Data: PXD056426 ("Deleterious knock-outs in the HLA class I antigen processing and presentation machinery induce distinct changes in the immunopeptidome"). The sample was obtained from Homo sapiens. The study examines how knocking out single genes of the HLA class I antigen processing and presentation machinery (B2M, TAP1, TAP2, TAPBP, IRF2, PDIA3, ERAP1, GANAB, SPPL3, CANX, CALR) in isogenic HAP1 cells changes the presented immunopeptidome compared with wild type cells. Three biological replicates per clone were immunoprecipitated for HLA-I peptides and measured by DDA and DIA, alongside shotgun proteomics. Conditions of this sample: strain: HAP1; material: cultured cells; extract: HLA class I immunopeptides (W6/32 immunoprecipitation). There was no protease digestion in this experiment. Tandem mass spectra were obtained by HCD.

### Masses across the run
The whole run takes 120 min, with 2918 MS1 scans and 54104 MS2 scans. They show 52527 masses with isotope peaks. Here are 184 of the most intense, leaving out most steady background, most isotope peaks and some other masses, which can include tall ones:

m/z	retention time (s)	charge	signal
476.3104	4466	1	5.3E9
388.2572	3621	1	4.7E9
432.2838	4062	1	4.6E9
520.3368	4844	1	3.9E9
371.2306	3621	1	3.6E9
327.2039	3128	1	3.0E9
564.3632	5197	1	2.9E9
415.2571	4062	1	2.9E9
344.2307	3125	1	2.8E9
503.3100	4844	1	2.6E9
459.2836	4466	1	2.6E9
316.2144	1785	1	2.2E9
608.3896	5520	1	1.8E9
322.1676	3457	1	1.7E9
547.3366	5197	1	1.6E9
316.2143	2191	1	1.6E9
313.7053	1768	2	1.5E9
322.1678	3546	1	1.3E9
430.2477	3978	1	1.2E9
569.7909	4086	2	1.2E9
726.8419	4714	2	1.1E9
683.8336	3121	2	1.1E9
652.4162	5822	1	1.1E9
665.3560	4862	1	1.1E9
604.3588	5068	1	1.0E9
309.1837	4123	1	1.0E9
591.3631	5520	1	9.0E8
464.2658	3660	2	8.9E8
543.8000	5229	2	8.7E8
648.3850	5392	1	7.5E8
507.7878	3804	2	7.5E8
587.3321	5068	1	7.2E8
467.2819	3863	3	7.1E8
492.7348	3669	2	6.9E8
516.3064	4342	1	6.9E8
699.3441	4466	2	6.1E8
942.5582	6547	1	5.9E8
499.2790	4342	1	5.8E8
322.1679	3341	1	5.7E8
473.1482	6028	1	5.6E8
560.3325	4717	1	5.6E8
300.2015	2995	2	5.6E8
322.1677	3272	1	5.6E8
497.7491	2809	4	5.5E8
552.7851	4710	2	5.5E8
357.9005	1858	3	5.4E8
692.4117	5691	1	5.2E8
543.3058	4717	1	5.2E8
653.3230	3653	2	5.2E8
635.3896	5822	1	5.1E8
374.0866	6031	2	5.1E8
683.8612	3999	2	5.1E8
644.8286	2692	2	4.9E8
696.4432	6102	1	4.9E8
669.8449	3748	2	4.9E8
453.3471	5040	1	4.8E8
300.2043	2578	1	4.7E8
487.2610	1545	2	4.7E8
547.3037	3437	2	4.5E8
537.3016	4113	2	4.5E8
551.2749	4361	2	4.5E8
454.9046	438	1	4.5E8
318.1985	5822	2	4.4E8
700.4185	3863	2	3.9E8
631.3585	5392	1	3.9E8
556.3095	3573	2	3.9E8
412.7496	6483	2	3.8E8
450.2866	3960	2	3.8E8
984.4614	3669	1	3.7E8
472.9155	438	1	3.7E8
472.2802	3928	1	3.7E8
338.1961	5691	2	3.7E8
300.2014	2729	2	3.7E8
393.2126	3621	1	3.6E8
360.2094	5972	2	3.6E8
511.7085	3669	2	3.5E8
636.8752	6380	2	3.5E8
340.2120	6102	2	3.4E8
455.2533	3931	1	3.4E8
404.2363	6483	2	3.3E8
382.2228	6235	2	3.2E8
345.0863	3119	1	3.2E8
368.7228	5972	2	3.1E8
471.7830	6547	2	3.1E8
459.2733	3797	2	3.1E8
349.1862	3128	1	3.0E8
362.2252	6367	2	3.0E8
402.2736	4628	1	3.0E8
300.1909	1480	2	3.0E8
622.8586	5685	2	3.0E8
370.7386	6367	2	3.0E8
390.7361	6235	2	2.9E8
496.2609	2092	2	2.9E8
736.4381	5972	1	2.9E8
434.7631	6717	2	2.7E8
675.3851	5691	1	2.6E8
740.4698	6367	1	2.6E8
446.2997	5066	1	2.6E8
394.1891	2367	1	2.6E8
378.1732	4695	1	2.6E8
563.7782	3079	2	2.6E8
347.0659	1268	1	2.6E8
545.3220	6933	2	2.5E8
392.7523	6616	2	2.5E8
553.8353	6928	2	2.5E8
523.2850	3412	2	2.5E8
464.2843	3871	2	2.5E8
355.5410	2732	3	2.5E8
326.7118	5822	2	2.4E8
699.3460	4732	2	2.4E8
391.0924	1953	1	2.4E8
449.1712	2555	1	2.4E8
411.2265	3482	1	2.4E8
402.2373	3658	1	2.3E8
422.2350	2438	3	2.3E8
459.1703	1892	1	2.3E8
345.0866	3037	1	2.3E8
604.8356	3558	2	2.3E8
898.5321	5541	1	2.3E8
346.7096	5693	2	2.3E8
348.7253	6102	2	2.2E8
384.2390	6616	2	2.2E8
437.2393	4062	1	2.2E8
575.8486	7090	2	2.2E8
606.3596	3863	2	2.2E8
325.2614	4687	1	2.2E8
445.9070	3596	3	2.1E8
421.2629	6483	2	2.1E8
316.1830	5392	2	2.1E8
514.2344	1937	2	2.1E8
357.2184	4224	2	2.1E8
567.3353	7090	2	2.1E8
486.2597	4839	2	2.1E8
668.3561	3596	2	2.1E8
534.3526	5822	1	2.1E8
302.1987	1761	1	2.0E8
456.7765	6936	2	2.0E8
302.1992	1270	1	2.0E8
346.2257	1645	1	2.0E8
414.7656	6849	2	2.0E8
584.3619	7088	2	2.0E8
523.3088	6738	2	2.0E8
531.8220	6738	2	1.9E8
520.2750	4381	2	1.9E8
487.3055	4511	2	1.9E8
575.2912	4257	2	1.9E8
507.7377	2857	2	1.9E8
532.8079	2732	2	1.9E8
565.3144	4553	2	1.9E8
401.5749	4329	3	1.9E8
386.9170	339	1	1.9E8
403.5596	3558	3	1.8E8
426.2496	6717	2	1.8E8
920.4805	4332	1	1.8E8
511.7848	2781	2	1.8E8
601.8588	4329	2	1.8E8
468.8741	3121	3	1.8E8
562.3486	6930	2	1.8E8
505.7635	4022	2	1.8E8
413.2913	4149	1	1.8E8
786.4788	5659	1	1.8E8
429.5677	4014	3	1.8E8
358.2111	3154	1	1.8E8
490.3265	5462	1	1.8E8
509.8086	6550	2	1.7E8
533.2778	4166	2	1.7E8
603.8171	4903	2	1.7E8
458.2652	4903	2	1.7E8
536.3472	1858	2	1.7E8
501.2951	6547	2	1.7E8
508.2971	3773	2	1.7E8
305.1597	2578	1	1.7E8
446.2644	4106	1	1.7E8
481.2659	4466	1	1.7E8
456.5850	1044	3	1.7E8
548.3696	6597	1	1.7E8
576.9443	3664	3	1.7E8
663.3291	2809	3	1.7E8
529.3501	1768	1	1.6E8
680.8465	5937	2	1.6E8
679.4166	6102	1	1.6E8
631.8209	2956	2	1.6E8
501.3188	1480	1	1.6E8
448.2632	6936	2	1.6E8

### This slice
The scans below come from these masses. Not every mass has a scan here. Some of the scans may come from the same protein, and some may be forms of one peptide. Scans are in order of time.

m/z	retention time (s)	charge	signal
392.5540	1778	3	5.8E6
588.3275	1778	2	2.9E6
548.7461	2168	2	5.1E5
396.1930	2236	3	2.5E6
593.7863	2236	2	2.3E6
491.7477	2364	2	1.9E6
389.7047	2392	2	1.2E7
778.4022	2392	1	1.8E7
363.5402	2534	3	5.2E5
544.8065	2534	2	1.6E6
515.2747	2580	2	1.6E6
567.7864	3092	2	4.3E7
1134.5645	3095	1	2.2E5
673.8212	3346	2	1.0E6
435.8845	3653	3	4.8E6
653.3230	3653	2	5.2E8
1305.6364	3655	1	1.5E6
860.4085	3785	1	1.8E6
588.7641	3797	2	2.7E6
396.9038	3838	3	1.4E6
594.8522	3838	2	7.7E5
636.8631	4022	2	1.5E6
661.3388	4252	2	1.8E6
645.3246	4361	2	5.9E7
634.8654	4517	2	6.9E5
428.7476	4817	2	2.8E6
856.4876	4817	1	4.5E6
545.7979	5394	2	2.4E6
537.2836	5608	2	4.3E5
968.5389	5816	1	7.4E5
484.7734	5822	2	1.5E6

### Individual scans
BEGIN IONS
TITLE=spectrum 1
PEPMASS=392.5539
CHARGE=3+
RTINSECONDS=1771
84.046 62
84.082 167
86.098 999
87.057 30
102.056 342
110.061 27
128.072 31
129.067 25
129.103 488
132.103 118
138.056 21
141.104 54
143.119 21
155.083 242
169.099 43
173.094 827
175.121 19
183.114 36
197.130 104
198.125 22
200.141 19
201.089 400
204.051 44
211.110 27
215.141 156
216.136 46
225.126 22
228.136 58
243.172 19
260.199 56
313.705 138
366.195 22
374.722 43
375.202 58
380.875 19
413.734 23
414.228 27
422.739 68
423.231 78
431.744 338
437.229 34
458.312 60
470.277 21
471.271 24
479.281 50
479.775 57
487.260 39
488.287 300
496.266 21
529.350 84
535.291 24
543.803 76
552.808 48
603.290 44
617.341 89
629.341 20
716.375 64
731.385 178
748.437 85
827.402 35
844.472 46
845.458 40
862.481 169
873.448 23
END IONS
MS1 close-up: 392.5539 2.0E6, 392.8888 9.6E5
Candidates:
1) AEINSRTGSKL (99%)
Peaks accounted for: E-H2O immonium 84.046 | K-NH3 immonium 84.082 | L/I immonium 86.098 | N immonium 87.057 | E immonium 102.056 | y1 132.103 | a2 173.094 | SK-H2O internal 198.125 | IN-CO internal 200.141 | b2 201.089 | SK internal 216.136 | IN internal 228.136 | y2-NH3 243.172 | y2 260.199 | y7(2+) 374.722 | y8-H2O(2+) 422.739 | y8-NH3(2+) 423.231 | y8(2+) 431.744 | INSR internal 471.271 | y9-H2O(2+) 479.281 | y9-NH3(2+) 479.775 | y9(2+) 488.287 | y10-H2O(2+) 543.803 | y10(2+) 552.808 | y7 748.437 | y8-H2O 844.472 | y8-NH3 845.458 | y8 862.481

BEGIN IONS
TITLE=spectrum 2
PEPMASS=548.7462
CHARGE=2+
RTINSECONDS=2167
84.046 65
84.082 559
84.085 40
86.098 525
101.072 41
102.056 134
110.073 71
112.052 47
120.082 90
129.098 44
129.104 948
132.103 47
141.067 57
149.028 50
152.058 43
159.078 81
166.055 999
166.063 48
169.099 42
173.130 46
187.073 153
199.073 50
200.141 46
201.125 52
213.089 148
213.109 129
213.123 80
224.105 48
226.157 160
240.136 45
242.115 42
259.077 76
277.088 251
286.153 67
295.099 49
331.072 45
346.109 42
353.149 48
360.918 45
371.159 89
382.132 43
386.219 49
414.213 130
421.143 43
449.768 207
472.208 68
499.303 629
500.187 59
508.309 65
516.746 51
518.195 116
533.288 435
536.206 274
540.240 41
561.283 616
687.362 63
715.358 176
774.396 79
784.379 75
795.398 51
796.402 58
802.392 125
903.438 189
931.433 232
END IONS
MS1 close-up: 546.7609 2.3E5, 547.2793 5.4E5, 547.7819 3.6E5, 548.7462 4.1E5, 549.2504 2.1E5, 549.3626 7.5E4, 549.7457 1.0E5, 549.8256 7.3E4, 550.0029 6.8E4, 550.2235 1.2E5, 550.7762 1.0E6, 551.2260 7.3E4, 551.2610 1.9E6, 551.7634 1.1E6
Candidates:
1) REQFPGSEM(ox) (99%)
Peaks accounted for: E-H2O immonium 84.046 | Q immonium 101.072 | E immonium 102.056 | F immonium 120.082 | y1 166.055 | PGS-H2O internal 224.105 | PGS internal 242.115 | y2-H2O 277.088 | b2 286.153 | y2 295.099 | PGSE internal 371.159 | y3 382.132 | a3 386.219 | b3 414.213 | y4-H2O 421.143 | y5-CH4SO 472.208 | prec-CH4SO(2+) 516.746 | y5-H2O 518.195 | a4 533.288 | y5 536.206 | b4 561.283 | a6 687.362 | b6 715.358 | a7 774.396 | b7-H2O 784.379 | b7 802.392 | a8 903.438 | b8 931.433

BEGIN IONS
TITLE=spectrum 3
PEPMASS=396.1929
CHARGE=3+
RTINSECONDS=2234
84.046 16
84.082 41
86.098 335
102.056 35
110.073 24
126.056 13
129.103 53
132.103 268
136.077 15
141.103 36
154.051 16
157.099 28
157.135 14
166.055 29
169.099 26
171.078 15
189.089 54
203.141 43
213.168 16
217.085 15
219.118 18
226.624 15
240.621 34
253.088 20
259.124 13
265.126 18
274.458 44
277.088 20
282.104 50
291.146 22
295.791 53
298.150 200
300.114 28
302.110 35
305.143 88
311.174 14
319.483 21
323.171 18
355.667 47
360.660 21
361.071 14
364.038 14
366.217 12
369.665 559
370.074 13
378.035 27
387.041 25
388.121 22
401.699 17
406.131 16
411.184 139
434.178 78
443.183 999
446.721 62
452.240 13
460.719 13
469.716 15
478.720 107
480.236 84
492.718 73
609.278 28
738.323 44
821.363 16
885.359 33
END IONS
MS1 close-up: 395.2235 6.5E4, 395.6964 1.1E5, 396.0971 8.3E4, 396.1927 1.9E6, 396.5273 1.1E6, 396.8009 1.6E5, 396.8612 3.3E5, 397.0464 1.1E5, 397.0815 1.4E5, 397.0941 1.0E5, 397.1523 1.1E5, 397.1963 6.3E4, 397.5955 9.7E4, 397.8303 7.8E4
Candidates:
1) REGHEEM(ox)VAL (99%)
Peaks accounted for: E-H2O immonium 84.046 | L/I immonium 86.098 | E immonium 102.056 | H immonium 110.073 | y1 132.103 | y2 203.141 | b4(2+) 240.621 | EM(ox) internal 277.088 | b5(2+) 305.143 | b6-H2O(2+) 360.660 | b6(2+) 369.665 | EEM(ox)-H2O internal 388.121 | EEM(ox) internal 406.131 | b7-H2O(2+) 434.178 | b7(2+) 443.183 | a4 452.240 | b4 480.236 | b8(2+) 492.718 | b5 609.278 | b6 738.323 | b7-CH4SO 821.363 | b7 885.359

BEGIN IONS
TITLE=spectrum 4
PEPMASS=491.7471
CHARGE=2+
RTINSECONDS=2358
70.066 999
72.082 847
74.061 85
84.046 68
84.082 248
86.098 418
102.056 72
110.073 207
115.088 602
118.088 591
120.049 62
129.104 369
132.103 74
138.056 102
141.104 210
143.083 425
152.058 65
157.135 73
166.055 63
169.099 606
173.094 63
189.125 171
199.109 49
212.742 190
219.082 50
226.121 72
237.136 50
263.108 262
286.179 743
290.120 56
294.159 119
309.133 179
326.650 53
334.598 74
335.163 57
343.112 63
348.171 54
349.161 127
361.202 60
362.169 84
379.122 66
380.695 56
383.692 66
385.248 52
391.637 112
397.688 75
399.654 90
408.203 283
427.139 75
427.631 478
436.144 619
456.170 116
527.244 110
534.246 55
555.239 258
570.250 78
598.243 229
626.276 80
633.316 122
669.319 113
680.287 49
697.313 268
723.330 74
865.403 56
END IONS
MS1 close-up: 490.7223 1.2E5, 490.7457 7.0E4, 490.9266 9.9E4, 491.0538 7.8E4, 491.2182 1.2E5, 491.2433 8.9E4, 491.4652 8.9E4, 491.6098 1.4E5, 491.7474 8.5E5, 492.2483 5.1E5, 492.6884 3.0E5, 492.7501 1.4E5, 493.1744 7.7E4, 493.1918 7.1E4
Candidates:
1) AAM(ox)NGHVPAV (99%)
Peaks accounted for: P immonium 70.066 | V immonium 72.082 | H immonium 110.073 | a2 115.088 | y1 118.088 | PA-CO internal 141.104 | b2 143.083 | PA internal 169.099 | y2 189.125 | AM(ox) internal 219.082 | b3-CH4SO 226.121 | HV internal 237.136 | y3 286.179 | b3 290.120 | GHV internal 294.159 | NGH internal 309.133 | b7(2+) 349.161 | y4 385.248 | b8(2+) 397.688 | NGHV internal 408.203 | M(ox)NGH internal 456.170 | b6-CH4SO 534.246 | a6 570.250 | b6 598.243 | b7-CH4SO 633.316 | a7 669.319 | b7-NH3 680.287 | b7 697.313 | b9 865.403

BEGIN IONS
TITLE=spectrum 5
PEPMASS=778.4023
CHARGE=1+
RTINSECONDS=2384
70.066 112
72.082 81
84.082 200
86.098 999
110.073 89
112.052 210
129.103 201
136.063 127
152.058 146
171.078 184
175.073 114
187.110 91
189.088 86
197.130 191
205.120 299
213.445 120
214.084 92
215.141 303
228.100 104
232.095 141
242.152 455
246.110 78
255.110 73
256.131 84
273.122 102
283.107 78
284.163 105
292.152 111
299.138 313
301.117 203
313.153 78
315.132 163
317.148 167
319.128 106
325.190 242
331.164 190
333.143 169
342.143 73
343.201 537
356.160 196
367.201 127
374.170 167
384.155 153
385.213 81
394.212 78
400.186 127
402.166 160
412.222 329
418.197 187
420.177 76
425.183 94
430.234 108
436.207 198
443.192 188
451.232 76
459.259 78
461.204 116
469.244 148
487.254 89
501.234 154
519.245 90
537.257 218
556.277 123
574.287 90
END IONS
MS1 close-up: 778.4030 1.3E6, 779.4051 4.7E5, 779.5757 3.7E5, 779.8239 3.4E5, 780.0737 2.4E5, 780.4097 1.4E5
Candidates:
1) GAITSGSSV (99%)
Peaks accounted for: V immonium 72.082 | L/I immonium 86.098 | TS-H2O internal 171.078 | SS internal 175.073 | y2-H2O 187.110 | TS internal 189.088 | IT-H2O internal 197.130 | y2 205.120 | SGS-H2O internal 214.084 | IT internal 215.141 | TSG-H2O internal 228.100 | SGS internal 232.095 | b3 242.152 | TSG internal 246.110 | y3 292.152 | SGSS internal 319.128 | b4-H2O 325.190 | y4-H2O 331.164 | TSGS internal 333.143 | b4 343.201 | b5-H2O 412.222 | y5-H2O 418.197 | b5 430.234 | y5 436.207 | a6 459.259 | b6-H2O 469.244 | b6 487.254 | y6-H2O 519.245 | y6 537.257 | b7-H2O 556.277 | b7 574.287

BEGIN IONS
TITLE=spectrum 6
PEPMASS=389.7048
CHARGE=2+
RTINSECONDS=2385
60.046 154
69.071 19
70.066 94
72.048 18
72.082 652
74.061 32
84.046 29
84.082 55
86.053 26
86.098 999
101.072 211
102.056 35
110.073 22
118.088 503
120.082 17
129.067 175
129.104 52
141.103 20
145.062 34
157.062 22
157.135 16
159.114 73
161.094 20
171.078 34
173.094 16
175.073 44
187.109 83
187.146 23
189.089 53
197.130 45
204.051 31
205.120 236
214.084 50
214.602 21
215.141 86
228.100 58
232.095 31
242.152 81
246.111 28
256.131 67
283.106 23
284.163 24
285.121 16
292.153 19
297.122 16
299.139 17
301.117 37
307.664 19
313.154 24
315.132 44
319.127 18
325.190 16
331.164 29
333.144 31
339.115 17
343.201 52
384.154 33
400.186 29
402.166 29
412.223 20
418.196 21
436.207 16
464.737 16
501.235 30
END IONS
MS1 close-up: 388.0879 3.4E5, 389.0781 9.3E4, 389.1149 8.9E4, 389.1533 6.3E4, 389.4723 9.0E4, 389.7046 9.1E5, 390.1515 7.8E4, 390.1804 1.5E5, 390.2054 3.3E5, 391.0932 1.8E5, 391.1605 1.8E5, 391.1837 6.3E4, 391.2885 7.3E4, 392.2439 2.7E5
The same neutral mass as scan 5, in a different charge state and at about the same time. The peaks in common include that scan's b3, b4, y2, y3 and y5.
Candidates:
1) GAITSGSSV (99%)
Peaks accounted for: S immonium 60.046 | V immonium 72.082 | T immonium 74.061 | L/I immonium 86.098 | a2 101.072 | y1 118.088 | b2 129.067 | SG internal 145.062 | SS-H2O internal 157.062 | TS-CO internal 161.094 | TS-H2O internal 171.078 | SS internal 175.073 | y2-H2O 187.109 | IT-CO internal 187.146 | TS internal 189.089 | IT-H2O internal 197.130 | y2 205.120 | SGS-H2O internal 214.084 | IT internal 215.141 | TSG-H2O internal 228.100 | SGS internal 232.095 | b3 242.152 | TSG internal 246.111 | y3 292.153 | SGSS internal 319.127 | b4-H2O 325.190 | y4-H2O 331.164 | TSGS internal 333.144 | b4 343.201 | b5-H2O 412.223 | y5-H2O 418.196 | y5 436.207

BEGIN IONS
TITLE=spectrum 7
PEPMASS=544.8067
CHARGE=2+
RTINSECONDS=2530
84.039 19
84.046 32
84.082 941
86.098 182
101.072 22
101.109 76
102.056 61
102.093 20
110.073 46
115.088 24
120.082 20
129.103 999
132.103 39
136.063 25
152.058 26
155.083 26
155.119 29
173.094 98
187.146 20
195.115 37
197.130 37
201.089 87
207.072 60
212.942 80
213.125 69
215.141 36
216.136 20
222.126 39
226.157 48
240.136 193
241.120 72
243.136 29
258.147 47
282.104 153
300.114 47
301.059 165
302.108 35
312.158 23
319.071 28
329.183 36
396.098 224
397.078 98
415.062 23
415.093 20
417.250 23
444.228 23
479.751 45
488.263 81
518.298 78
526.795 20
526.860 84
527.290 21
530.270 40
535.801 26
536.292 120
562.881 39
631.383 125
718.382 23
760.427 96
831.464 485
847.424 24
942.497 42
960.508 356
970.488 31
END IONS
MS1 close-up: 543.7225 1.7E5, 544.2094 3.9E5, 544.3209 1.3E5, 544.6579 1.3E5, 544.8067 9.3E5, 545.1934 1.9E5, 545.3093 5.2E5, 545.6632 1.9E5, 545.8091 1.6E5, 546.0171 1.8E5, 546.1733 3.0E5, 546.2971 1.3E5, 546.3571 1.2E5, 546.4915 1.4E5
Candidates:
1) KEAELTREL (99%)
Peaks accounted for: E-H2O immonium 84.046 | K-NH3 immonium 84.082 | L/I immonium 86.098 | a1 101.109 | E immonium 102.056 | y1 132.103 | b2-H2O 240.136 | b2-NH3 241.120 | y2-H2O 243.136 | b2 258.147 | b3-NH3 312.158 | b3 329.183 | y3 417.250 | y4 518.298 | prec-H2O(2+) 535.801 | prec-NH3(2+) 536.292 | y5 631.383 | y6 760.427 | y7 831.464 | y8-H2O 942.497 | y8 960.508

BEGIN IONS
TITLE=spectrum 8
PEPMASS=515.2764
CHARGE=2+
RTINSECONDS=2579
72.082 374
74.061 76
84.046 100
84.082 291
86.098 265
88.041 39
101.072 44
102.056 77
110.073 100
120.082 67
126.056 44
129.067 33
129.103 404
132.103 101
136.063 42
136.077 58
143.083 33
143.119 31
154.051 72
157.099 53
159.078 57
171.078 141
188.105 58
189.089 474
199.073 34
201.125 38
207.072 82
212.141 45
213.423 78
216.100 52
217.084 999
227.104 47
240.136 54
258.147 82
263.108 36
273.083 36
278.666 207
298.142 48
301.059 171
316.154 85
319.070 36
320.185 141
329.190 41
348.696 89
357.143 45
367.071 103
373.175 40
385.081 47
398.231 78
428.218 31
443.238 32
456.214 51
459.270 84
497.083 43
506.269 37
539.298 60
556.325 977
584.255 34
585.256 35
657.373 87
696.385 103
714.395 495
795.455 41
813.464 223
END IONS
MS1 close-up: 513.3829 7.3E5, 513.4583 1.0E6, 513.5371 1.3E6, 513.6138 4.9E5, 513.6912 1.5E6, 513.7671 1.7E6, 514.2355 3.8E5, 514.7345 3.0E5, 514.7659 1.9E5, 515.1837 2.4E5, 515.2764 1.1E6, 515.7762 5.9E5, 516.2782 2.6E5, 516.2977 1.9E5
Candidates:
1) SEVGTPGGRGL (99%)
Peaks accounted for: V immonium 72.082 | T immonium 74.061 | E-H2O immonium 84.046 | L/I immonium 86.098 | E immonium 102.056 | VG-CO internal 129.103 | y1 132.103 | VG internal 157.099 | GT internal 159.078 | a2 189.089 | b2-H2O 199.073 | b2 217.084 | VGT-H2O internal 240.136 | VGT internal 258.147 | y6(2+) 278.666 | b3-H2O 298.142 | b3 316.154 | y7-H2O(2+) 320.185 | y7(2+) 329.190 | y8-H2O(2+) 348.696 | b4 373.175 | y9-H2O(2+) 398.231 | b5-H2O 456.214 | y5 459.270 | prec-H2O(2+) 506.269 | y6-NH3 539.298 | y6 556.325 | y7 657.373 | y8-H2O 696.385 | y8 714.395 | y9-H2O 795.455 | y9 813.464

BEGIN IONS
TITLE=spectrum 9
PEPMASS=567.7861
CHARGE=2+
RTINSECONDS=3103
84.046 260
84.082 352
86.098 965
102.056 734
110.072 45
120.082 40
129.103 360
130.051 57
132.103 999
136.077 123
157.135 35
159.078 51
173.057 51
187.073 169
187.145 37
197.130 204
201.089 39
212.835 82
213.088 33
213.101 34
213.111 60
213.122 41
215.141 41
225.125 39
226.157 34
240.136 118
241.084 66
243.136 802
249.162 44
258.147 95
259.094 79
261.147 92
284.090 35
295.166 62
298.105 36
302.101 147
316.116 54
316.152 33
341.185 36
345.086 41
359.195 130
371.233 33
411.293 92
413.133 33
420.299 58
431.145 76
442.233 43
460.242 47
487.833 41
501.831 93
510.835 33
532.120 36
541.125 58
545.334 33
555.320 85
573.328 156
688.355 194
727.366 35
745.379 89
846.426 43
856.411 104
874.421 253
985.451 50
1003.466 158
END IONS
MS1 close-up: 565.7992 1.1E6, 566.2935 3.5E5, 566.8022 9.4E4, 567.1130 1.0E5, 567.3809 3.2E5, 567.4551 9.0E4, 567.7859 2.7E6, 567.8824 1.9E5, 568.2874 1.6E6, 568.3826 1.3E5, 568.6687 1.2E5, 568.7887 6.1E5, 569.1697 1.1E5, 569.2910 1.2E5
Candidates:
1) KETTIDGEEL (99%)
Peaks accounted for: E-H2O immonium 84.046 | K-NH3 immonium 84.082 | L/I immonium 86.098 | E immonium 102.056 | y1 132.103 | GE-CO internal 159.078 | DG internal 173.057 | GE internal 187.073 | TI-CO internal 187.145 | TI-H2O internal 197.130 | TI internal 215.141 | b2-H2O 240.136 | EE-H2O internal 241.084 | y2-H2O 243.136 | b2 258.147 | EE internal 259.094 | y2 261.147 | DGE-H2O internal 284.090 | GEE-H2O internal 298.105 | DGE internal 302.101 | GEE internal 316.116 | b3-H2O 341.185 | b3 359.195 | DGEE internal 431.145 | b4-H2O 442.233 | b4 460.242 | a5 545.334 | b5-H2O 555.320 | b5 573.328 | b6 688.355 | b7-H2O 727.366 | b7 745.379 | a8 846.426 | b8-H2O 856.411 | b8 874.421 | b9-H2O 985.451 | b9 1003.466

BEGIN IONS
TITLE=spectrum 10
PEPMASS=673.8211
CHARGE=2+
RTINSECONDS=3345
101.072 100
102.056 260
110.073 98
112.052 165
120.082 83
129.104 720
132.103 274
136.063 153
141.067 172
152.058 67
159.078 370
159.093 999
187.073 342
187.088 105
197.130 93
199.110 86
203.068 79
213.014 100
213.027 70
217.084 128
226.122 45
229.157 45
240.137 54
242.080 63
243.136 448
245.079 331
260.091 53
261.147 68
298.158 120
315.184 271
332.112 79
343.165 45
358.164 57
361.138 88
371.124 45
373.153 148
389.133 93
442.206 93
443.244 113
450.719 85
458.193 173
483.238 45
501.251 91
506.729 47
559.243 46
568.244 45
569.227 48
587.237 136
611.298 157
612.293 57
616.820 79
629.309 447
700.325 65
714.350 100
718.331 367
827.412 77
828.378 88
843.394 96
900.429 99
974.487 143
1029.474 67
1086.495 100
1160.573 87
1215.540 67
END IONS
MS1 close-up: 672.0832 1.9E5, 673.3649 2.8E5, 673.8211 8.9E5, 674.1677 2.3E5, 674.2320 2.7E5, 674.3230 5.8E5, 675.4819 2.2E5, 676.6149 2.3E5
Candidates:
1) GEWKQPTGSDEL (99%)
Peaks accounted for: Q immonium 101.072 | E immonium 102.056 | y1 132.103 | a2 159.078 | W immonium 159.093 | b2 187.073 | PT internal 199.110 | SD internal 203.068 | DE-CO internal 217.084 | QP internal 226.122 | GSD-H2O internal 242.080 | y2-H2O 243.136 | DE internal 245.079 | GSD internal 260.091 | y2 261.147 | WK internal 315.184 | SDE internal 332.112 | PTGS internal 343.165 | y3-H2O 358.164 | TGSD internal 361.138 | b3 373.153 | GSDE internal 389.133 | WKQ internal 443.244 | PTGSD internal 458.193 | b4-H2O 483.238 | b4 501.251 | PTGSDE internal 587.237 | b5-H2O 611.298 | b5-H2O+i 612.293 | b5 629.309 | y7-H2O 700.325 | y7 718.331 | b7 827.412 | y8-H2O 828.378 | y9 974.487 | b10 1086.495 | y10 1160.573 | b11 1215.540

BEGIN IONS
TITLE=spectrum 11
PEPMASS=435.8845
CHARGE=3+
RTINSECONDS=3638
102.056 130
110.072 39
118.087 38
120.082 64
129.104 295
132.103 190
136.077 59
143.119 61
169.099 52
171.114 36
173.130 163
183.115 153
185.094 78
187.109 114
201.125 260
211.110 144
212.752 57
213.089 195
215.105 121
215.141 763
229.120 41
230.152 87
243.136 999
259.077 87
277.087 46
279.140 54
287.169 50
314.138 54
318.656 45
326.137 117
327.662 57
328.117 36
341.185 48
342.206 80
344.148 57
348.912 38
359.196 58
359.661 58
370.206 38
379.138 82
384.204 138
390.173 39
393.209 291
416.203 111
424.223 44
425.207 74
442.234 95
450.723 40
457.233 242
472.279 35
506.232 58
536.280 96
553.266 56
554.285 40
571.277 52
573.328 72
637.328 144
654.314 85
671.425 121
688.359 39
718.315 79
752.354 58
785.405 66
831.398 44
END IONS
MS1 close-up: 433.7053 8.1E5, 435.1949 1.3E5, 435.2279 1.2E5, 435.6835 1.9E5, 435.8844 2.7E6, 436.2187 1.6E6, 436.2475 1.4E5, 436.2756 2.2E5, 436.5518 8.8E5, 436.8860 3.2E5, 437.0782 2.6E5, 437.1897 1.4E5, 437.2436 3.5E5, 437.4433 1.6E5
Candidates:
1) IEVDPDTKEM(ox)L (99%)
Peaks accounted for: E immonium 102.056 | y1 132.103 | DP-CO internal 185.094 | VD-CO internal 187.109 | EV-CO internal 201.125 | EV-H2O internal 211.110 | DP internal 213.089 | VD internal 215.105 | a2 215.141 | EV internal 229.120 | TK internal 230.152 | b2 243.136 | EM(ox)-H2O internal 259.077 | EM(ox) internal 277.087 | y2 279.140 | PDT internal 314.138 | EVD-H2O internal 326.137 | DPD internal 328.117 | TKE-H2O internal 341.185 | b3 342.206 | EVD internal 344.148 | TKE internal 359.196 | y3-H2O 390.173 | y7-CH4SO(2+) 393.209 | y7-H2O(2+) 416.203 | y7(2+) 425.207 | PDTK internal 442.234 | b4 457.233 | y4-CH4SO 472.279 | TKEM(ox) internal 506.232 | y4 536.280 | b5 554.285 | PDTKE internal 571.277 | y5-CH4SO 573.328 | y5 637.328 | y6-CH4SO 688.359 | PDTKEM(ox) internal 718.315 | y6 752.354 | y7-CH4SO 785.405 | y7-H2O 831.398

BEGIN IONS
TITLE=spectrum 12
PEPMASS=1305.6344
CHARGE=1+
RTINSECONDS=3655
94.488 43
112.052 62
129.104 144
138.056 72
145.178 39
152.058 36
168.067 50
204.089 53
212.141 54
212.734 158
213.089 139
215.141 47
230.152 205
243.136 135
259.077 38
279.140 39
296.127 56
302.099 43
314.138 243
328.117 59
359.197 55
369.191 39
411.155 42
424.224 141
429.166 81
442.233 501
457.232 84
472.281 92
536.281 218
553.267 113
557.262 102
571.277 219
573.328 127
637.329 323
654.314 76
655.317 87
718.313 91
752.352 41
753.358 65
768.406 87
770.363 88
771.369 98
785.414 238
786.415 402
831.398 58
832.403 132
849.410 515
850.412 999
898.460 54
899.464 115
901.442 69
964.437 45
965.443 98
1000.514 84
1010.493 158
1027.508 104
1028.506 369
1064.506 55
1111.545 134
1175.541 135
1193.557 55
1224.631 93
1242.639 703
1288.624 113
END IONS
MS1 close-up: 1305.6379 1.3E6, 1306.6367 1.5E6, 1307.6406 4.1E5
The same neutral mass as scan 11, at another charge and at about the same time. Recurring here: scan 11's b2, b4, y2, y4, y5 and y6.
Candidates:
1) IEVDPDTKEM(ox)L (99%)
Peaks accounted for: a2 215.141 | b2 243.136 | y2 279.140 | PDT-H2O internal 296.127 | PDT internal 314.138 | DPD internal 328.117 | TKE internal 359.197 | DPDT internal 429.166 | PDTK internal 442.233 | b4 457.232 | y4-CH4SO 472.281 | y4 536.281 | PDTKE internal 571.277 | y5-CH4SO 573.328 | y5 637.329 | PDTKEM(ox) internal 718.313 | y6 752.352 | b7 770.363 | y7-CH4SO 785.414 | y7-H2O 831.398 | y7 849.410 | b8 898.460 | y8 964.437 | b9 1027.508

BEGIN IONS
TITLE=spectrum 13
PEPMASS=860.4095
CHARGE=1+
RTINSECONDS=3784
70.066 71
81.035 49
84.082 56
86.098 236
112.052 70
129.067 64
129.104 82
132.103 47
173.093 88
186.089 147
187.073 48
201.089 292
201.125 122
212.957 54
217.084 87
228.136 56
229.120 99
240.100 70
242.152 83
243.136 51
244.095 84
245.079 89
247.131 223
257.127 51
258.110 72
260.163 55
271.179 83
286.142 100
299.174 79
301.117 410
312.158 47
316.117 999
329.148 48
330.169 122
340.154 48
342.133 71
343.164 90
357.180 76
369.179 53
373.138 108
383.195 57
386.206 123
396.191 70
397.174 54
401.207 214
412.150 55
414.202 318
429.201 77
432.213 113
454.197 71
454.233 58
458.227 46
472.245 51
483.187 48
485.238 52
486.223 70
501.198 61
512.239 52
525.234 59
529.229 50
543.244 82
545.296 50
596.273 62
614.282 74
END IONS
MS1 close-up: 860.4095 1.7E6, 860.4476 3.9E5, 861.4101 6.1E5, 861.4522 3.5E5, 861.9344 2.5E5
Candidates:
1) AEDLGGADL (99%)
Peaks accounted for: L/I immonium 86.098 | GA internal 129.067 | y1 132.103 | a2 173.093 | GGA internal 186.089 | AD internal 187.073 | b2 201.089 | ED-CO internal 217.084 | LGG internal 228.136 | y2-H2O 229.120 | GAD internal 244.095 | ED internal 245.079 | y2 247.131 | DLG internal 286.142 | LGGA internal 299.174 | GGAD internal 301.117 | b3 316.117 | DLGG internal 343.164 | y4-H2O 357.180 | a4 401.207 | y5-H2O 414.202 | b4 429.201 | y5 432.213 | a5 458.227 | b5 486.223 | b6-H2O 525.234 | b6 543.244 | y6 545.296 | b7-H2O 596.273 | b7 614.282

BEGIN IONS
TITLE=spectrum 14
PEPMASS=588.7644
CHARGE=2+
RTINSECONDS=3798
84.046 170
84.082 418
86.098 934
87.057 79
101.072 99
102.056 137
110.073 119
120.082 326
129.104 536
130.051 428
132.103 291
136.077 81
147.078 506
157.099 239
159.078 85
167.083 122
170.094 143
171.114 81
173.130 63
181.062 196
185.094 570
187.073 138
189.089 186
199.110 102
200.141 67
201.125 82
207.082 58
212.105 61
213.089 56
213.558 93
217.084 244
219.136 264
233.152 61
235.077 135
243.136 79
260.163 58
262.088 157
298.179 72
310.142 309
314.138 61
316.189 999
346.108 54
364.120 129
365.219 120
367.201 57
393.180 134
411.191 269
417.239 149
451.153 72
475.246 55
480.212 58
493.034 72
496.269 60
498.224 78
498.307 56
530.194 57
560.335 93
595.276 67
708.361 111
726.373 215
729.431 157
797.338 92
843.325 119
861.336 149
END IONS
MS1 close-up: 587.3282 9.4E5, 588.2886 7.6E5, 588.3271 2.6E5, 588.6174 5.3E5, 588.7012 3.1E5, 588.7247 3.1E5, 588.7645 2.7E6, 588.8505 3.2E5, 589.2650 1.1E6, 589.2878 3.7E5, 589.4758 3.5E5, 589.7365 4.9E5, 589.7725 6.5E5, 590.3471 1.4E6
Candidates:
1) SEM(ox)SPPDTPSL (99%)
Peaks accounted for: E-H2O immonium 84.046 | L/I immonium 86.098 | E immonium 102.056 | y1 132.103 | a2 189.089 | y2-H2O 201.125 | b2 217.084 | y2 219.136 | y3-H2O 298.179 | PPD internal 310.142 | PDT internal 314.138 | y3 316.189 | b3-H2O 346.108 | b3 364.120 | PPDT internal 411.191 | y4 417.239 | b4 451.153 | PDTPS internal 498.224 | b5-H2O 530.194 | PPDTPS internal 595.276 | y7-H2O 708.361 | y7 726.373 | b8-CH4SO 797.338 | b8-H2O 843.325 | b8 861.336

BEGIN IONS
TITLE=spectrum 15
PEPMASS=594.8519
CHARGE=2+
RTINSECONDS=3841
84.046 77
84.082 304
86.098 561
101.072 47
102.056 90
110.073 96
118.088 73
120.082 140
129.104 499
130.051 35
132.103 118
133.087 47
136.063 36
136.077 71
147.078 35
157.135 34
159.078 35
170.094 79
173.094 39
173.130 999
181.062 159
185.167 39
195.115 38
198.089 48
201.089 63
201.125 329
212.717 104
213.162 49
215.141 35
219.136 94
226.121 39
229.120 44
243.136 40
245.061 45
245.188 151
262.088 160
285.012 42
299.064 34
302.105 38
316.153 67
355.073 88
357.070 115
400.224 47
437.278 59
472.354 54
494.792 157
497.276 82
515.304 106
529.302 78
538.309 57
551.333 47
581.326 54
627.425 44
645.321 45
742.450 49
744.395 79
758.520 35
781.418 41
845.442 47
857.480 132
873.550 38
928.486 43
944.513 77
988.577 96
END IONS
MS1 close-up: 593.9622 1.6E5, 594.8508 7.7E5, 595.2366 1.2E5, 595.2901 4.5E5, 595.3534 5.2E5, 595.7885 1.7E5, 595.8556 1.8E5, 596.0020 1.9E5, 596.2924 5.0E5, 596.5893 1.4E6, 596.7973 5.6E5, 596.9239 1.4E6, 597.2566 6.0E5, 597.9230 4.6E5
Candidates:
1) SLDDSAKKVLL (99%)
Peaks accounted for: K-NH3 immonium 84.082 | L/I immonium 86.098 | y1 132.103 | SA internal 159.078 | a2 173.130 | VL-CO internal 185.167 | b2 201.125 | VL internal 213.162 | LD internal 229.120 | y2 245.188 | b3 316.153 | y8(2+) 437.278 | y4 472.354 | y9(2+) 494.792 | b10(2+) 529.302 | y10(2+) 551.333 | y7 758.520 | b8 845.442 | y8 873.550 | b9 944.513 | y9 988.577

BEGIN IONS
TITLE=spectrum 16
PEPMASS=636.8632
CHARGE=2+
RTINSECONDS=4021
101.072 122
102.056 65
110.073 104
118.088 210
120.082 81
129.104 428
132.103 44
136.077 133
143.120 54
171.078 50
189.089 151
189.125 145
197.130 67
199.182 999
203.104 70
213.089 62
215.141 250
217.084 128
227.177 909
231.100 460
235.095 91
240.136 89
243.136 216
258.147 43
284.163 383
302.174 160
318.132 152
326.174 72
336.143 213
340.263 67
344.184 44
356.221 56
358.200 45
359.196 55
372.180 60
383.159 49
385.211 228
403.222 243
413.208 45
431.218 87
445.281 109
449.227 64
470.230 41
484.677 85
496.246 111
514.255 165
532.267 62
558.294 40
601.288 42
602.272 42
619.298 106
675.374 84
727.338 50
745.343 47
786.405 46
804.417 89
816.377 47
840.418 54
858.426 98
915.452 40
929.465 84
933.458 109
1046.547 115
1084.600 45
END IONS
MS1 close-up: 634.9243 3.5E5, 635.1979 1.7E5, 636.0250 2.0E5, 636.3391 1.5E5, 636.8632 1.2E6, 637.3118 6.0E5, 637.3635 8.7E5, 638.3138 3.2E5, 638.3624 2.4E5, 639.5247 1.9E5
Candidates:
1) LLLEETEKQAV (99%)
Peaks accounted for: Q immonium 101.072 | E immonium 102.056 | y1 118.088 | y2 189.125 | a2 199.182 | b2 227.177 | b3 340.263 | LLE internal 356.221 | TEK internal 359.196 | LEE internal 372.180 | y4 445.281 | y6 675.374 | y7-H2O 786.405 | y7 804.417 | y8-H2O 915.452 | y8 933.458 | y9 1046.547 | b9 1084.600

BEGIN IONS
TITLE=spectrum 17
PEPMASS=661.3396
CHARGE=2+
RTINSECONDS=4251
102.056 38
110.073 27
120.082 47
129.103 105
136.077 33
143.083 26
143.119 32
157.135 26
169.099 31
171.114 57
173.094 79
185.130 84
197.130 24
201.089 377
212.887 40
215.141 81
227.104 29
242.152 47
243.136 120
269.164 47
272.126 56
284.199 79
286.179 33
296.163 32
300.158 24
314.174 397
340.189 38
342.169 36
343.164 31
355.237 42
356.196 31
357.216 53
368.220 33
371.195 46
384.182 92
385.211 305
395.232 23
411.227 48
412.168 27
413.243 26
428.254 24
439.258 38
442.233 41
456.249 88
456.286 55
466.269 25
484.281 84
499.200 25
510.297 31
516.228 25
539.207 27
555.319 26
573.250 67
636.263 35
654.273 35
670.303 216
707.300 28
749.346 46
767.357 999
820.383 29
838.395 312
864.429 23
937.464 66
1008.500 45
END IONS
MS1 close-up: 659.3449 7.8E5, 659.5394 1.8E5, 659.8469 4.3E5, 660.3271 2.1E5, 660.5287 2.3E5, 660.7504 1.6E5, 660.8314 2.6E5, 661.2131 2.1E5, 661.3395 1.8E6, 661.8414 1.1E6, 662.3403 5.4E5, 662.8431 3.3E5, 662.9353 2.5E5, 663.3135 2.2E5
Candidates:
1) AELAVAPPGCSHLG (90%)
Peaks accounted for: E immonium 102.056 | H immonium 110.073 | LA-CO internal 157.135 | AP internal 169.099 | y2-H2O 171.114 | a2 173.094 | LA internal 185.130 | b2 201.089 | EL-CO internal 215.141 | AVA internal 242.152 | EL internal 243.136 | LAV internal 284.199 | a3 286.179 | b3-H2O 296.163 | b3 314.174 | LAVA internal 355.237 | a4 357.216 | y8(2+) 384.182 | b4 385.211 | ELAV internal 413.243 | a5 456.286 | b5-H2O 466.269 | b5 484.281 | y5 516.228 | b6 555.319 | y6 573.250 | y7 670.303 | y8-H2O 749.346 | y8 767.357 | y9-H2O 820.383 | y9 838.395 | y10 937.464 | y11 1008.500

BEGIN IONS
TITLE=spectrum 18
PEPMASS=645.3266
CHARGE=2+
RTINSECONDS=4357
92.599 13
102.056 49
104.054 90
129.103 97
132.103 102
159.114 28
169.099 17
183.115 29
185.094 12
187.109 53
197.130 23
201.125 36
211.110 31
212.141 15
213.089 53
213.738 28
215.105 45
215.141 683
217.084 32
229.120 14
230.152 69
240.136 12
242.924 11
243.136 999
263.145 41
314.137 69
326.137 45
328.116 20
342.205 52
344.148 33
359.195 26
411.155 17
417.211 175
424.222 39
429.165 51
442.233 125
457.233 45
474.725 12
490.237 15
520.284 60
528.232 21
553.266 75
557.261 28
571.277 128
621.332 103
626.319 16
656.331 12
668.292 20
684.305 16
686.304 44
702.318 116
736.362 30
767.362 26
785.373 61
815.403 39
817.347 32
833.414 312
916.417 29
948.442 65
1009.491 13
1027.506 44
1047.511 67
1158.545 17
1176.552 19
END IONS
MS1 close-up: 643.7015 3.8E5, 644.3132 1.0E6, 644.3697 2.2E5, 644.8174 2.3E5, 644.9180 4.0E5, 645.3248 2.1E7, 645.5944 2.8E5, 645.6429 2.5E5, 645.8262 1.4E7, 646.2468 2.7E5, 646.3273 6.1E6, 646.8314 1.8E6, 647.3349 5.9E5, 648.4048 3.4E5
Relative to scan 12, the neutral mass is about 15.99 Da lighter. Shared peaks include scan 12's b2, b4 and b9. Shifted by that mass: that scan's y2 to 263.145, y4 to 520.284, y5 to 621.332, y6 to 736.362, y7 to 833.414.
Candidates:
1) IEVDPDTKEML (99%)
Peaks accounted for: E immonium 102.056 | M immonium 104.054 | y1 132.103 | DP-CO internal 185.094 | VD-CO internal 187.109 | EV-CO internal 201.125 | EV-H2O internal 211.110 | TK-H2O internal 212.141 | DP internal 213.089 | VD internal 215.105 | a2 215.141 | DT internal 217.084 | EV internal 229.120 | TK internal 230.152 | b2 243.136 | y2 263.145 | PDT internal 314.137 | EVD-H2O internal 326.137 | DPD internal 328.116 | b3 342.205 | EVD internal 344.148 | TKE internal 359.195 | y7(2+) 417.211 | DPDT internal 429.165 | PDTK internal 442.233 | b4 457.233 | y8(2+) 474.725 | TKEM internal 490.237 | y4 520.284 | PDTKE internal 571.277 | y5 621.332 | PDTKEM internal 702.318 | y6 736.362 | y7-H2O 815.403 | y7 833.414 | y8 948.442 | b9-H2O 1009.491 | b9 1027.506 | y9 1047.511 | b10 1158.545 | y10 1176.552

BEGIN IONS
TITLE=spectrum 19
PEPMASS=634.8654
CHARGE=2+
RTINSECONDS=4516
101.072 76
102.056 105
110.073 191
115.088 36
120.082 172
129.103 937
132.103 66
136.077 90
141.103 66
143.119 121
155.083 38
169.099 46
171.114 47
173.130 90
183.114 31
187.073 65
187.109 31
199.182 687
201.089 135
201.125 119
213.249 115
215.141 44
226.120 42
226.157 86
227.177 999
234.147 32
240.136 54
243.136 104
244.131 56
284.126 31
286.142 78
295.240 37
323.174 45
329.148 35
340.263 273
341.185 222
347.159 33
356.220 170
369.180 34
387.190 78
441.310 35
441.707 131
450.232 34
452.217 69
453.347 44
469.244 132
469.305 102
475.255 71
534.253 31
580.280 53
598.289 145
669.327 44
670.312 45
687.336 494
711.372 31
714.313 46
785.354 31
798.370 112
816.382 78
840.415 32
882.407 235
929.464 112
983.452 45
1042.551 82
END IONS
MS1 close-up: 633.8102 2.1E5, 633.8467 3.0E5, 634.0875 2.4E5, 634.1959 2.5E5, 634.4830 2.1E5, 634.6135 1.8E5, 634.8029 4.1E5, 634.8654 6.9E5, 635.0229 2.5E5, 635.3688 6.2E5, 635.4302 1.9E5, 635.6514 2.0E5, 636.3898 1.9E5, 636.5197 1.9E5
Candidates:
1) LLILEPDKQEA (99%)
Peaks accounted for: Q immonium 101.072 | E immonium 102.056 | a2 199.182 | y2-H2O 201.089 | LE-CO internal 215.141 | b2 227.177 | LE internal 243.136 | DK internal 244.131 | y3-H2O 329.148 | b3 340.263 | PDK internal 341.185 | y3 347.159 | ILE internal 356.220 | b4 453.347 | PDKQ internal 469.244 | LILE internal 469.305 | y4 475.255 | PDKQE internal 598.289 | y6-H2O 669.327 | y6-NH3 670.312 | y6 687.336 | y7-H2O 798.370 | y7 816.382 | y8 929.464 | y9 1042.551

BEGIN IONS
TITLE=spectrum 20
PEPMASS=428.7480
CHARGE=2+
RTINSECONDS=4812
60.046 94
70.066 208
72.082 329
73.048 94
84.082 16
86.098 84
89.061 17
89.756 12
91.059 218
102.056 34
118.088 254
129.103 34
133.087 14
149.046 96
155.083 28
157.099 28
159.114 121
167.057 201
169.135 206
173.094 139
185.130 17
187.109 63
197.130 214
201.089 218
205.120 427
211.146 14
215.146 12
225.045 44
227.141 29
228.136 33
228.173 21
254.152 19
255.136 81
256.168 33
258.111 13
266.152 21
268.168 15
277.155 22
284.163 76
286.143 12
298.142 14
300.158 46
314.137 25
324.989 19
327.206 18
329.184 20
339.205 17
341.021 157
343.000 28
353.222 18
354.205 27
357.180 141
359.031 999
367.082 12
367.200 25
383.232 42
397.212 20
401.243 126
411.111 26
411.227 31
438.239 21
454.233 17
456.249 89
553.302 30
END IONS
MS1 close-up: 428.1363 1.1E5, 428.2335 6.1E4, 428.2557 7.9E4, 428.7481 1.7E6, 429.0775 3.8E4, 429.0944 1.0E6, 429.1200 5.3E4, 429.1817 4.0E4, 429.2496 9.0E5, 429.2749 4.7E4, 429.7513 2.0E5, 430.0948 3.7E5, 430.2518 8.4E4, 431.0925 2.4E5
Candidates:
1) AEVGVPVSV (99%)
Peaks accounted for: S immonium 60.046 | P immonium 70.066 | V immonium 72.082 | E immonium 102.056 | y1 118.088 | a2 173.094 | y2-H2O 187.109 | b2 201.089 | y2 205.120 | GVP internal 254.152 | VGV internal 256.168 | PVS-H2O internal 266.152 | PVS internal 284.163 | EVG internal 286.143 | b3 300.158 | a4 329.184 | VGVP internal 353.222 | b4 357.180 | y4-H2O 383.232 | y4 401.243 | b5-H2O 438.239 | b5 456.249 | b6 553.302

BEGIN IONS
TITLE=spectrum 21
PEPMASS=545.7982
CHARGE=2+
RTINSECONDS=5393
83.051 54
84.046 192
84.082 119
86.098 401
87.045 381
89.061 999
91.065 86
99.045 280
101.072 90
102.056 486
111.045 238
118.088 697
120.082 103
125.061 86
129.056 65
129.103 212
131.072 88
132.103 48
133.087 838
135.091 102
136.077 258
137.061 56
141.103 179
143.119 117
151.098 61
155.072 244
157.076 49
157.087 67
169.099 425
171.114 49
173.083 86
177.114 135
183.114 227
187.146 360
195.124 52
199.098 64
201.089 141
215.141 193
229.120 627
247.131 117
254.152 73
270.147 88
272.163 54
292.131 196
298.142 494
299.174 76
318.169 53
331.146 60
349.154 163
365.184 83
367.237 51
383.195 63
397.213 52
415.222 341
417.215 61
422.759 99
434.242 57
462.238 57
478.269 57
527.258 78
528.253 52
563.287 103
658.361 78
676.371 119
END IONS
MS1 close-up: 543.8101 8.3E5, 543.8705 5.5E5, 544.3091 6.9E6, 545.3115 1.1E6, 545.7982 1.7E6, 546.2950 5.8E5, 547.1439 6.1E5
Candidates:
1) TLYQGLPAEV (80%)
2) TFVNITPAEV (15%)
Peaks accounted for, taking the likeliest candidate: E-H2O immonium 84.046 | L/I immonium 86.098 | Q immonium 101.072 | E immonium 102.056 | y1 118.088 | Y immonium 136.077 | a2 187.146 | b2 215.141 | y2-H2O 229.120 | y2 247.131 | PAE internal 298.142 | QGL internal 299.174 | y3 318.169 | YQG internal 349.154 | y4-H2O 397.213 | y4 415.222 | LYQG internal 462.238 | b5 563.287 | b6-H2O 658.361 | b6 676.371

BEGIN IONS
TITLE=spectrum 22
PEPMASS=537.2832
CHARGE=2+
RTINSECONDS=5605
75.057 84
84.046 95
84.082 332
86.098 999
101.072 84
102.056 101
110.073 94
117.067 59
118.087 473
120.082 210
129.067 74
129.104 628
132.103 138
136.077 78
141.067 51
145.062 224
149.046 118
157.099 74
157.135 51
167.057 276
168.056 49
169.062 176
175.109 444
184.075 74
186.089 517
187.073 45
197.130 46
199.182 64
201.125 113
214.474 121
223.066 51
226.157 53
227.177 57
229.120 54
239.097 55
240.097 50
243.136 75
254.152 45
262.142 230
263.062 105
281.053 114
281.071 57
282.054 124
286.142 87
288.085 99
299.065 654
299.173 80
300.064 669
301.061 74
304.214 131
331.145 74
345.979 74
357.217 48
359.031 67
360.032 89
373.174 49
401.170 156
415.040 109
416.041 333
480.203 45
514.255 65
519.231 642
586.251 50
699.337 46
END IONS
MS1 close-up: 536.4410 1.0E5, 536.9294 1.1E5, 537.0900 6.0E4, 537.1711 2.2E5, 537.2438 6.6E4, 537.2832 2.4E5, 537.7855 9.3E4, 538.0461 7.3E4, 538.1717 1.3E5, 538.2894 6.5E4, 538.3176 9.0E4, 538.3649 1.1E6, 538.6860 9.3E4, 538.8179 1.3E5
Candidates:
1) GQIDGDLLSGV (99%)
Peaks accounted for: Q-NH3 immonium 84.046 | L/I immonium 86.098 | Q immonium 101.072 | y1 118.087 | y2-H2O 157.099 | b2-NH3 169.062 | y2 175.109 | b2 186.089 | y3 262.142 | IDG internal 286.142 | DGD internal 288.085 | b3 299.173 | y4-H2O 357.217 | IDGD internal 401.170 | b6 586.251 | b7 699.337

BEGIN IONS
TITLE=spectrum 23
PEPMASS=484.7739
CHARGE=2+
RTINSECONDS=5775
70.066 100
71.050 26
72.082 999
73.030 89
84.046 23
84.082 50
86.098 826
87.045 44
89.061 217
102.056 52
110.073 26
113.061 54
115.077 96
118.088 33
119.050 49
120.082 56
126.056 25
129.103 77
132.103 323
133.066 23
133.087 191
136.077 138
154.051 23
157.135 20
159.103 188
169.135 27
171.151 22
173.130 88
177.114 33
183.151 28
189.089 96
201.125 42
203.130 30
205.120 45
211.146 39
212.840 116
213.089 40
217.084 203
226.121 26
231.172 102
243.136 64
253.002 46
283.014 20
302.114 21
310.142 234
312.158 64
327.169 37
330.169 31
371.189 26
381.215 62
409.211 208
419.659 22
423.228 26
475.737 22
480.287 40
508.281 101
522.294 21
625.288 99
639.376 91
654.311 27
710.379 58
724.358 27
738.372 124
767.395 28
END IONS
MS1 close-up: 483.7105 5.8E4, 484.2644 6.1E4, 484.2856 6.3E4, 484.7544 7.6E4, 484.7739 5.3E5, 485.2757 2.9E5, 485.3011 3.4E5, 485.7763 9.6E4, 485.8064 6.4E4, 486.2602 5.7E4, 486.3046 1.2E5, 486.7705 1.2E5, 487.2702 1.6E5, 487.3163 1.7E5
Candidates:
1) SEIPPDVVL (99%)
Peaks accounted for: P immonium 70.066 | V immonium 72.082 | E-H2O immonium 84.046 | L/I immonium 86.098 | E immonium 102.056 | y1 132.103 | IP-CO internal 183.151 | a2 189.089 | IP internal 211.146 | PD internal 213.089 | b2 217.084 | y2 231.172 | EI internal 243.136 | PPD internal 310.142 | b3-H2O 312.158 | b3 330.169 | b4-H2O 409.211 | IPPD internal 423.228 | PPDVV internal 508.281 | y6 639.376 | a7 710.379 | b7 738.372

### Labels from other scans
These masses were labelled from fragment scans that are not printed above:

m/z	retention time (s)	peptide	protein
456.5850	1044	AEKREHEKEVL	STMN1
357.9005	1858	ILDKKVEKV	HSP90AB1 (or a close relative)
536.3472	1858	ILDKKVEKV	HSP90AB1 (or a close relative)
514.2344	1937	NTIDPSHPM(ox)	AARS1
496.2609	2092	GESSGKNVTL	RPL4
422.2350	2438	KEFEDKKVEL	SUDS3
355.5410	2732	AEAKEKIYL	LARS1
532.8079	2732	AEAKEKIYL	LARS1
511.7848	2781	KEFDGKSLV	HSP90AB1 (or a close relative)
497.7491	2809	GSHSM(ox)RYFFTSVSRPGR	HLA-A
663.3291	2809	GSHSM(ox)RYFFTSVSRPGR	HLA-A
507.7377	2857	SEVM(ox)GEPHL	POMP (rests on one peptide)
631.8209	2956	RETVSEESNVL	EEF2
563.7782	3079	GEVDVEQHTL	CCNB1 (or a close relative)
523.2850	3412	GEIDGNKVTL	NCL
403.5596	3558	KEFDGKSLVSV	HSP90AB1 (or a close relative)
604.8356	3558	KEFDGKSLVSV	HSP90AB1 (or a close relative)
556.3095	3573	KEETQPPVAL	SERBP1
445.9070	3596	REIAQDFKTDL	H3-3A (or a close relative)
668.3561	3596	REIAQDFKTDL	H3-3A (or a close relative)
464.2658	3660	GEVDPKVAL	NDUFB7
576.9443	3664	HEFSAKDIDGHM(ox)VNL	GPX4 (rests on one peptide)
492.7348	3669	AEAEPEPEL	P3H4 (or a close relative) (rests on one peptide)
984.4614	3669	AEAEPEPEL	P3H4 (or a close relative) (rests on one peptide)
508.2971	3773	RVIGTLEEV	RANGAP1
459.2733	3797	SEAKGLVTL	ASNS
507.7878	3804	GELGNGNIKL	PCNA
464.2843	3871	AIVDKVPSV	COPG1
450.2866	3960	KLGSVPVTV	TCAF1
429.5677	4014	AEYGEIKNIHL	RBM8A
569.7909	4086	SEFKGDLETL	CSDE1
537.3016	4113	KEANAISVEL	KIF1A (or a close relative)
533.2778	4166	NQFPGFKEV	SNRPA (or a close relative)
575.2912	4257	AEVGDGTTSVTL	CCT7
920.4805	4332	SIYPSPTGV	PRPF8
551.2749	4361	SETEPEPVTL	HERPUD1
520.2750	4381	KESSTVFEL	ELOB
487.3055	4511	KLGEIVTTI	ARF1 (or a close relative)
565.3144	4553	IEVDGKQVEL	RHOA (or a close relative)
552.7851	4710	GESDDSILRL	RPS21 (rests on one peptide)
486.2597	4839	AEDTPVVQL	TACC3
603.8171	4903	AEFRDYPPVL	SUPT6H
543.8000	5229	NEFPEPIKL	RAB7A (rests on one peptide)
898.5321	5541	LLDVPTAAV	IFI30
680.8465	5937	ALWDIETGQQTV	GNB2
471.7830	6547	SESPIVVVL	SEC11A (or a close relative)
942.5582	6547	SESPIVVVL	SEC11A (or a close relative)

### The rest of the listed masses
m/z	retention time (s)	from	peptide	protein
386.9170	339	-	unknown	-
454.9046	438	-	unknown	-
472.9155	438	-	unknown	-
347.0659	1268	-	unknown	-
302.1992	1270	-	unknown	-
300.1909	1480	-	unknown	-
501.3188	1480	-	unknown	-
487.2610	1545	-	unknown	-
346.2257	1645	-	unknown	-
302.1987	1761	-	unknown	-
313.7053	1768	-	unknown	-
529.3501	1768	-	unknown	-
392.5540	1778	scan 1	AEINSRTGSKL	ANKHD1 (or a close relative)
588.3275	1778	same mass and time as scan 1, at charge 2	AEINSRTGSKL	ANKHD1 (or a close relative)
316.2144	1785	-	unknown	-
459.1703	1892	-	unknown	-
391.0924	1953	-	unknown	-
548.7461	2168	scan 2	REQFPGSEM(ox)	MYO10
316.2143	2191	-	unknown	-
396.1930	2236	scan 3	REGHEEM(ox)VAL	ANKHD1 (or a close relative)
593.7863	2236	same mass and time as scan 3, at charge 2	REGHEEM(ox)VAL	ANKHD1 (or a close relative)
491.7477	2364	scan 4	AAM(ox)NGHVPAV	ANKHD1
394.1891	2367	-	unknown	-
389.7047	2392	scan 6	GAITSGSSV	MYO10
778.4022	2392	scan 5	GAITSGSSV	MYO10
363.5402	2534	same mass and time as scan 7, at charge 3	KEAELTREL	MYO10
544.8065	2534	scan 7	KEAELTREL	MYO10
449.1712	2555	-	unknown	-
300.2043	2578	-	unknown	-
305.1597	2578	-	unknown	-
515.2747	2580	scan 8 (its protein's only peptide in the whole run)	SEVGTPGGRGL	ID1 (rests on one peptide)
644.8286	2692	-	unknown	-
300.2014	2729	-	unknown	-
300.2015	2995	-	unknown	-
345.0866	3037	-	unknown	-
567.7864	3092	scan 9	KETTIDGEEL	KIF11
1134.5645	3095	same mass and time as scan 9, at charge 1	KETTIDGEEL	KIF11
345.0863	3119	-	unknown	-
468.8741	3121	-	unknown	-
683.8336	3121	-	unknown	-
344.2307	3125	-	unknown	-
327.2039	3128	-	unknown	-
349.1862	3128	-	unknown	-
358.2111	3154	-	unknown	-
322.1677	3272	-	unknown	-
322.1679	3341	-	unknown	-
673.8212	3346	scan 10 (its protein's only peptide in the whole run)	GEWKQPTGSDEL	TNRC6B (rests on one peptide)
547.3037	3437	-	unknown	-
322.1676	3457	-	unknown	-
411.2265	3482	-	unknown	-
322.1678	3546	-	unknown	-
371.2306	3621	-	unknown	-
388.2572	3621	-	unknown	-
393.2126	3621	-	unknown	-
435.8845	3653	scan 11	IEVDPDTKEM(ox)L	RPS17
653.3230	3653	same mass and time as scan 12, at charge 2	IEVDPDTKEM(ox)L	RPS17
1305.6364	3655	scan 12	IEVDPDTKEM(ox)L	RPS17
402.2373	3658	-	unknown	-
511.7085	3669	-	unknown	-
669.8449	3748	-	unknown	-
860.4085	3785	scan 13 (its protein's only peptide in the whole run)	AEDLGGADL	MCCC2 (rests on one peptide)
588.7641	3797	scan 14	SEM(ox)SPPDTPSL	NEXMIF
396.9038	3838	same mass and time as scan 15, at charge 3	SLDDSAKKVLL	SPCS2
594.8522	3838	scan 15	SLDDSAKKVLL	SPCS2
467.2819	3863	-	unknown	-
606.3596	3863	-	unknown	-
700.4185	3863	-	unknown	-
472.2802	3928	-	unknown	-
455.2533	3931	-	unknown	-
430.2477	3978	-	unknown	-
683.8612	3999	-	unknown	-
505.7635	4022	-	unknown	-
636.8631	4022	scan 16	LLLEETEKQAV	MTSS2 (or a close relative)
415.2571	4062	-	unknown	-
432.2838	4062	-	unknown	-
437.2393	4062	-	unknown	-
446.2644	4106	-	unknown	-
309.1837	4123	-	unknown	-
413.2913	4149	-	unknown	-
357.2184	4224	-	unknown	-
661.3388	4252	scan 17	AELAVAPPGCSHLG	USP22
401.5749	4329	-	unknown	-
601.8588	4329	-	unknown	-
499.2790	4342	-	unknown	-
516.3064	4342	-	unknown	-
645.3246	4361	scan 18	IEVDPDTKEML	RPS17
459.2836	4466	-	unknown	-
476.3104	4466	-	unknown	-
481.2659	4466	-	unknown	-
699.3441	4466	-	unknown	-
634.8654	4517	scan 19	LLILEPDKQEA	EIF3M
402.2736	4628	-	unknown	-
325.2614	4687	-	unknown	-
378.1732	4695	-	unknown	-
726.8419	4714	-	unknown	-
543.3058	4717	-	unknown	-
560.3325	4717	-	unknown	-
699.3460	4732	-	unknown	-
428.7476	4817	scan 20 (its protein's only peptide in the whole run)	AEVGVPVSV	PAN2 (rests on one peptide)
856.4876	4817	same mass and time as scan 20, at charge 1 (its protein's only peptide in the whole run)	AEVGVPVSV	PAN2 (rests on one peptide)
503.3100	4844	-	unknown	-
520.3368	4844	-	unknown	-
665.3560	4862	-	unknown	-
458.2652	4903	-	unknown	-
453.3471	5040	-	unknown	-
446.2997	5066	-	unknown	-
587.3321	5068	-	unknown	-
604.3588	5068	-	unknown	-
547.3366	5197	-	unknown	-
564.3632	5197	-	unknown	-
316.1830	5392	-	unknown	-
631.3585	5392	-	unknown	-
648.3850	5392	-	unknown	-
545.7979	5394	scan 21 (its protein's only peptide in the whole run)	TLYQGLPAEV (uncertain)	LRRC8E, if the peptide is right (rests on one peptide)
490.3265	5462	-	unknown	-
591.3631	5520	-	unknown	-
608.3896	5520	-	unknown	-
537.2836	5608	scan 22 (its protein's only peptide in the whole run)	GQIDGDLLSGV	FZD2 (rests on one peptide)
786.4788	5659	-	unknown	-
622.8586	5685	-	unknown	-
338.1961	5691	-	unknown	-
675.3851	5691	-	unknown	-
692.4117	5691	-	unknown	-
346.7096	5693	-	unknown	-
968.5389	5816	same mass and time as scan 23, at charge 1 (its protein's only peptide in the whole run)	SEIPPDVVL	ERMP1 (rests on one peptide)
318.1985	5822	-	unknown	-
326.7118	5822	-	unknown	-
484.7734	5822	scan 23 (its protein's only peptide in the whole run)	SEIPPDVVL	ERMP1 (rests on one peptide)
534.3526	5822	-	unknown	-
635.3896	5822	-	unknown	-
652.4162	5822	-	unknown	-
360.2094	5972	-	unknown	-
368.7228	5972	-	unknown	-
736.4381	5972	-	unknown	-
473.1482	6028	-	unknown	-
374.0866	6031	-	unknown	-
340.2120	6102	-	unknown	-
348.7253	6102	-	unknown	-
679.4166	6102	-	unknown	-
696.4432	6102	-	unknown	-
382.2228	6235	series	likely an ethoxylated polymer, one of a series with steps of C2H4O	-
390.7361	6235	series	likely an ethoxylated polymer, one of a series with steps of C2H4O	-
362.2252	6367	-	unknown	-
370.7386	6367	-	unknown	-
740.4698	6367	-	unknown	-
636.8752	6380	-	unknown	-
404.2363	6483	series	likely an ethoxylated polymer, one of a series with steps of C2H4O	-
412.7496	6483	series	likely an ethoxylated polymer, one of a series with steps of C2H4O	-
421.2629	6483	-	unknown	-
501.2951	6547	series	likely an ethoxylated polymer, one of a series with steps of C2H4O	-
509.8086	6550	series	likely an ethoxylated polymer, one of a series with steps of C2H4O	-
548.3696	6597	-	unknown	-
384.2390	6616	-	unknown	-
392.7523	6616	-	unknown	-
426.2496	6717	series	likely an ethoxylated polymer, one of a series with steps of C2H4O	-
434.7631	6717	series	likely an ethoxylated polymer, one of a series with steps of C2H4O	-
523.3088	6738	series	likely an ethoxylated polymer, one of a series with steps of C2H4O	-
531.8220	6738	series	likely an ethoxylated polymer, one of a series with steps of C2H4O	-
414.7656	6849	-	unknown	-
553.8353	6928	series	likely an ethoxylated polymer, one of a series with steps of C2H4O	-
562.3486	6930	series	likely an ethoxylated polymer, one of a series with steps of C2H4O	-
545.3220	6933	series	likely an ethoxylated polymer, one of a series with steps of C2H4O	-
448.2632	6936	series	likely an ethoxylated polymer, one of a series with steps of C2H4O	-
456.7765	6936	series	likely an ethoxylated polymer, one of a series with steps of C2H4O	-
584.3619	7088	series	likely an ethoxylated polymer, one of a series with steps of C2H4O	-
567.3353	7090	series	likely an ethoxylated polymer, one of a series with steps of C2H4O	-
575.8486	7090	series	likely an ethoxylated polymer, one of a series with steps of C2H4O	-

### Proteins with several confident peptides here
- Scans 1, 3 and 4: 3 peptides of Ankyrin repeat and KH domain-containing protein 1 (ANKHD1, Q8IWZ3). These scans cover residues 480-489, 1179-1189 and 1197-1206 of its 2542 residues. 2 of the peptides could also come from a close relative.
- Scans 2, 5, 6 and 7: 3 peptides of Unconventional myosin-X (MYO10, Q9HD67). These scans cover residues 870-878, 1099-1107 and 1657-1665 of its 2058 residues.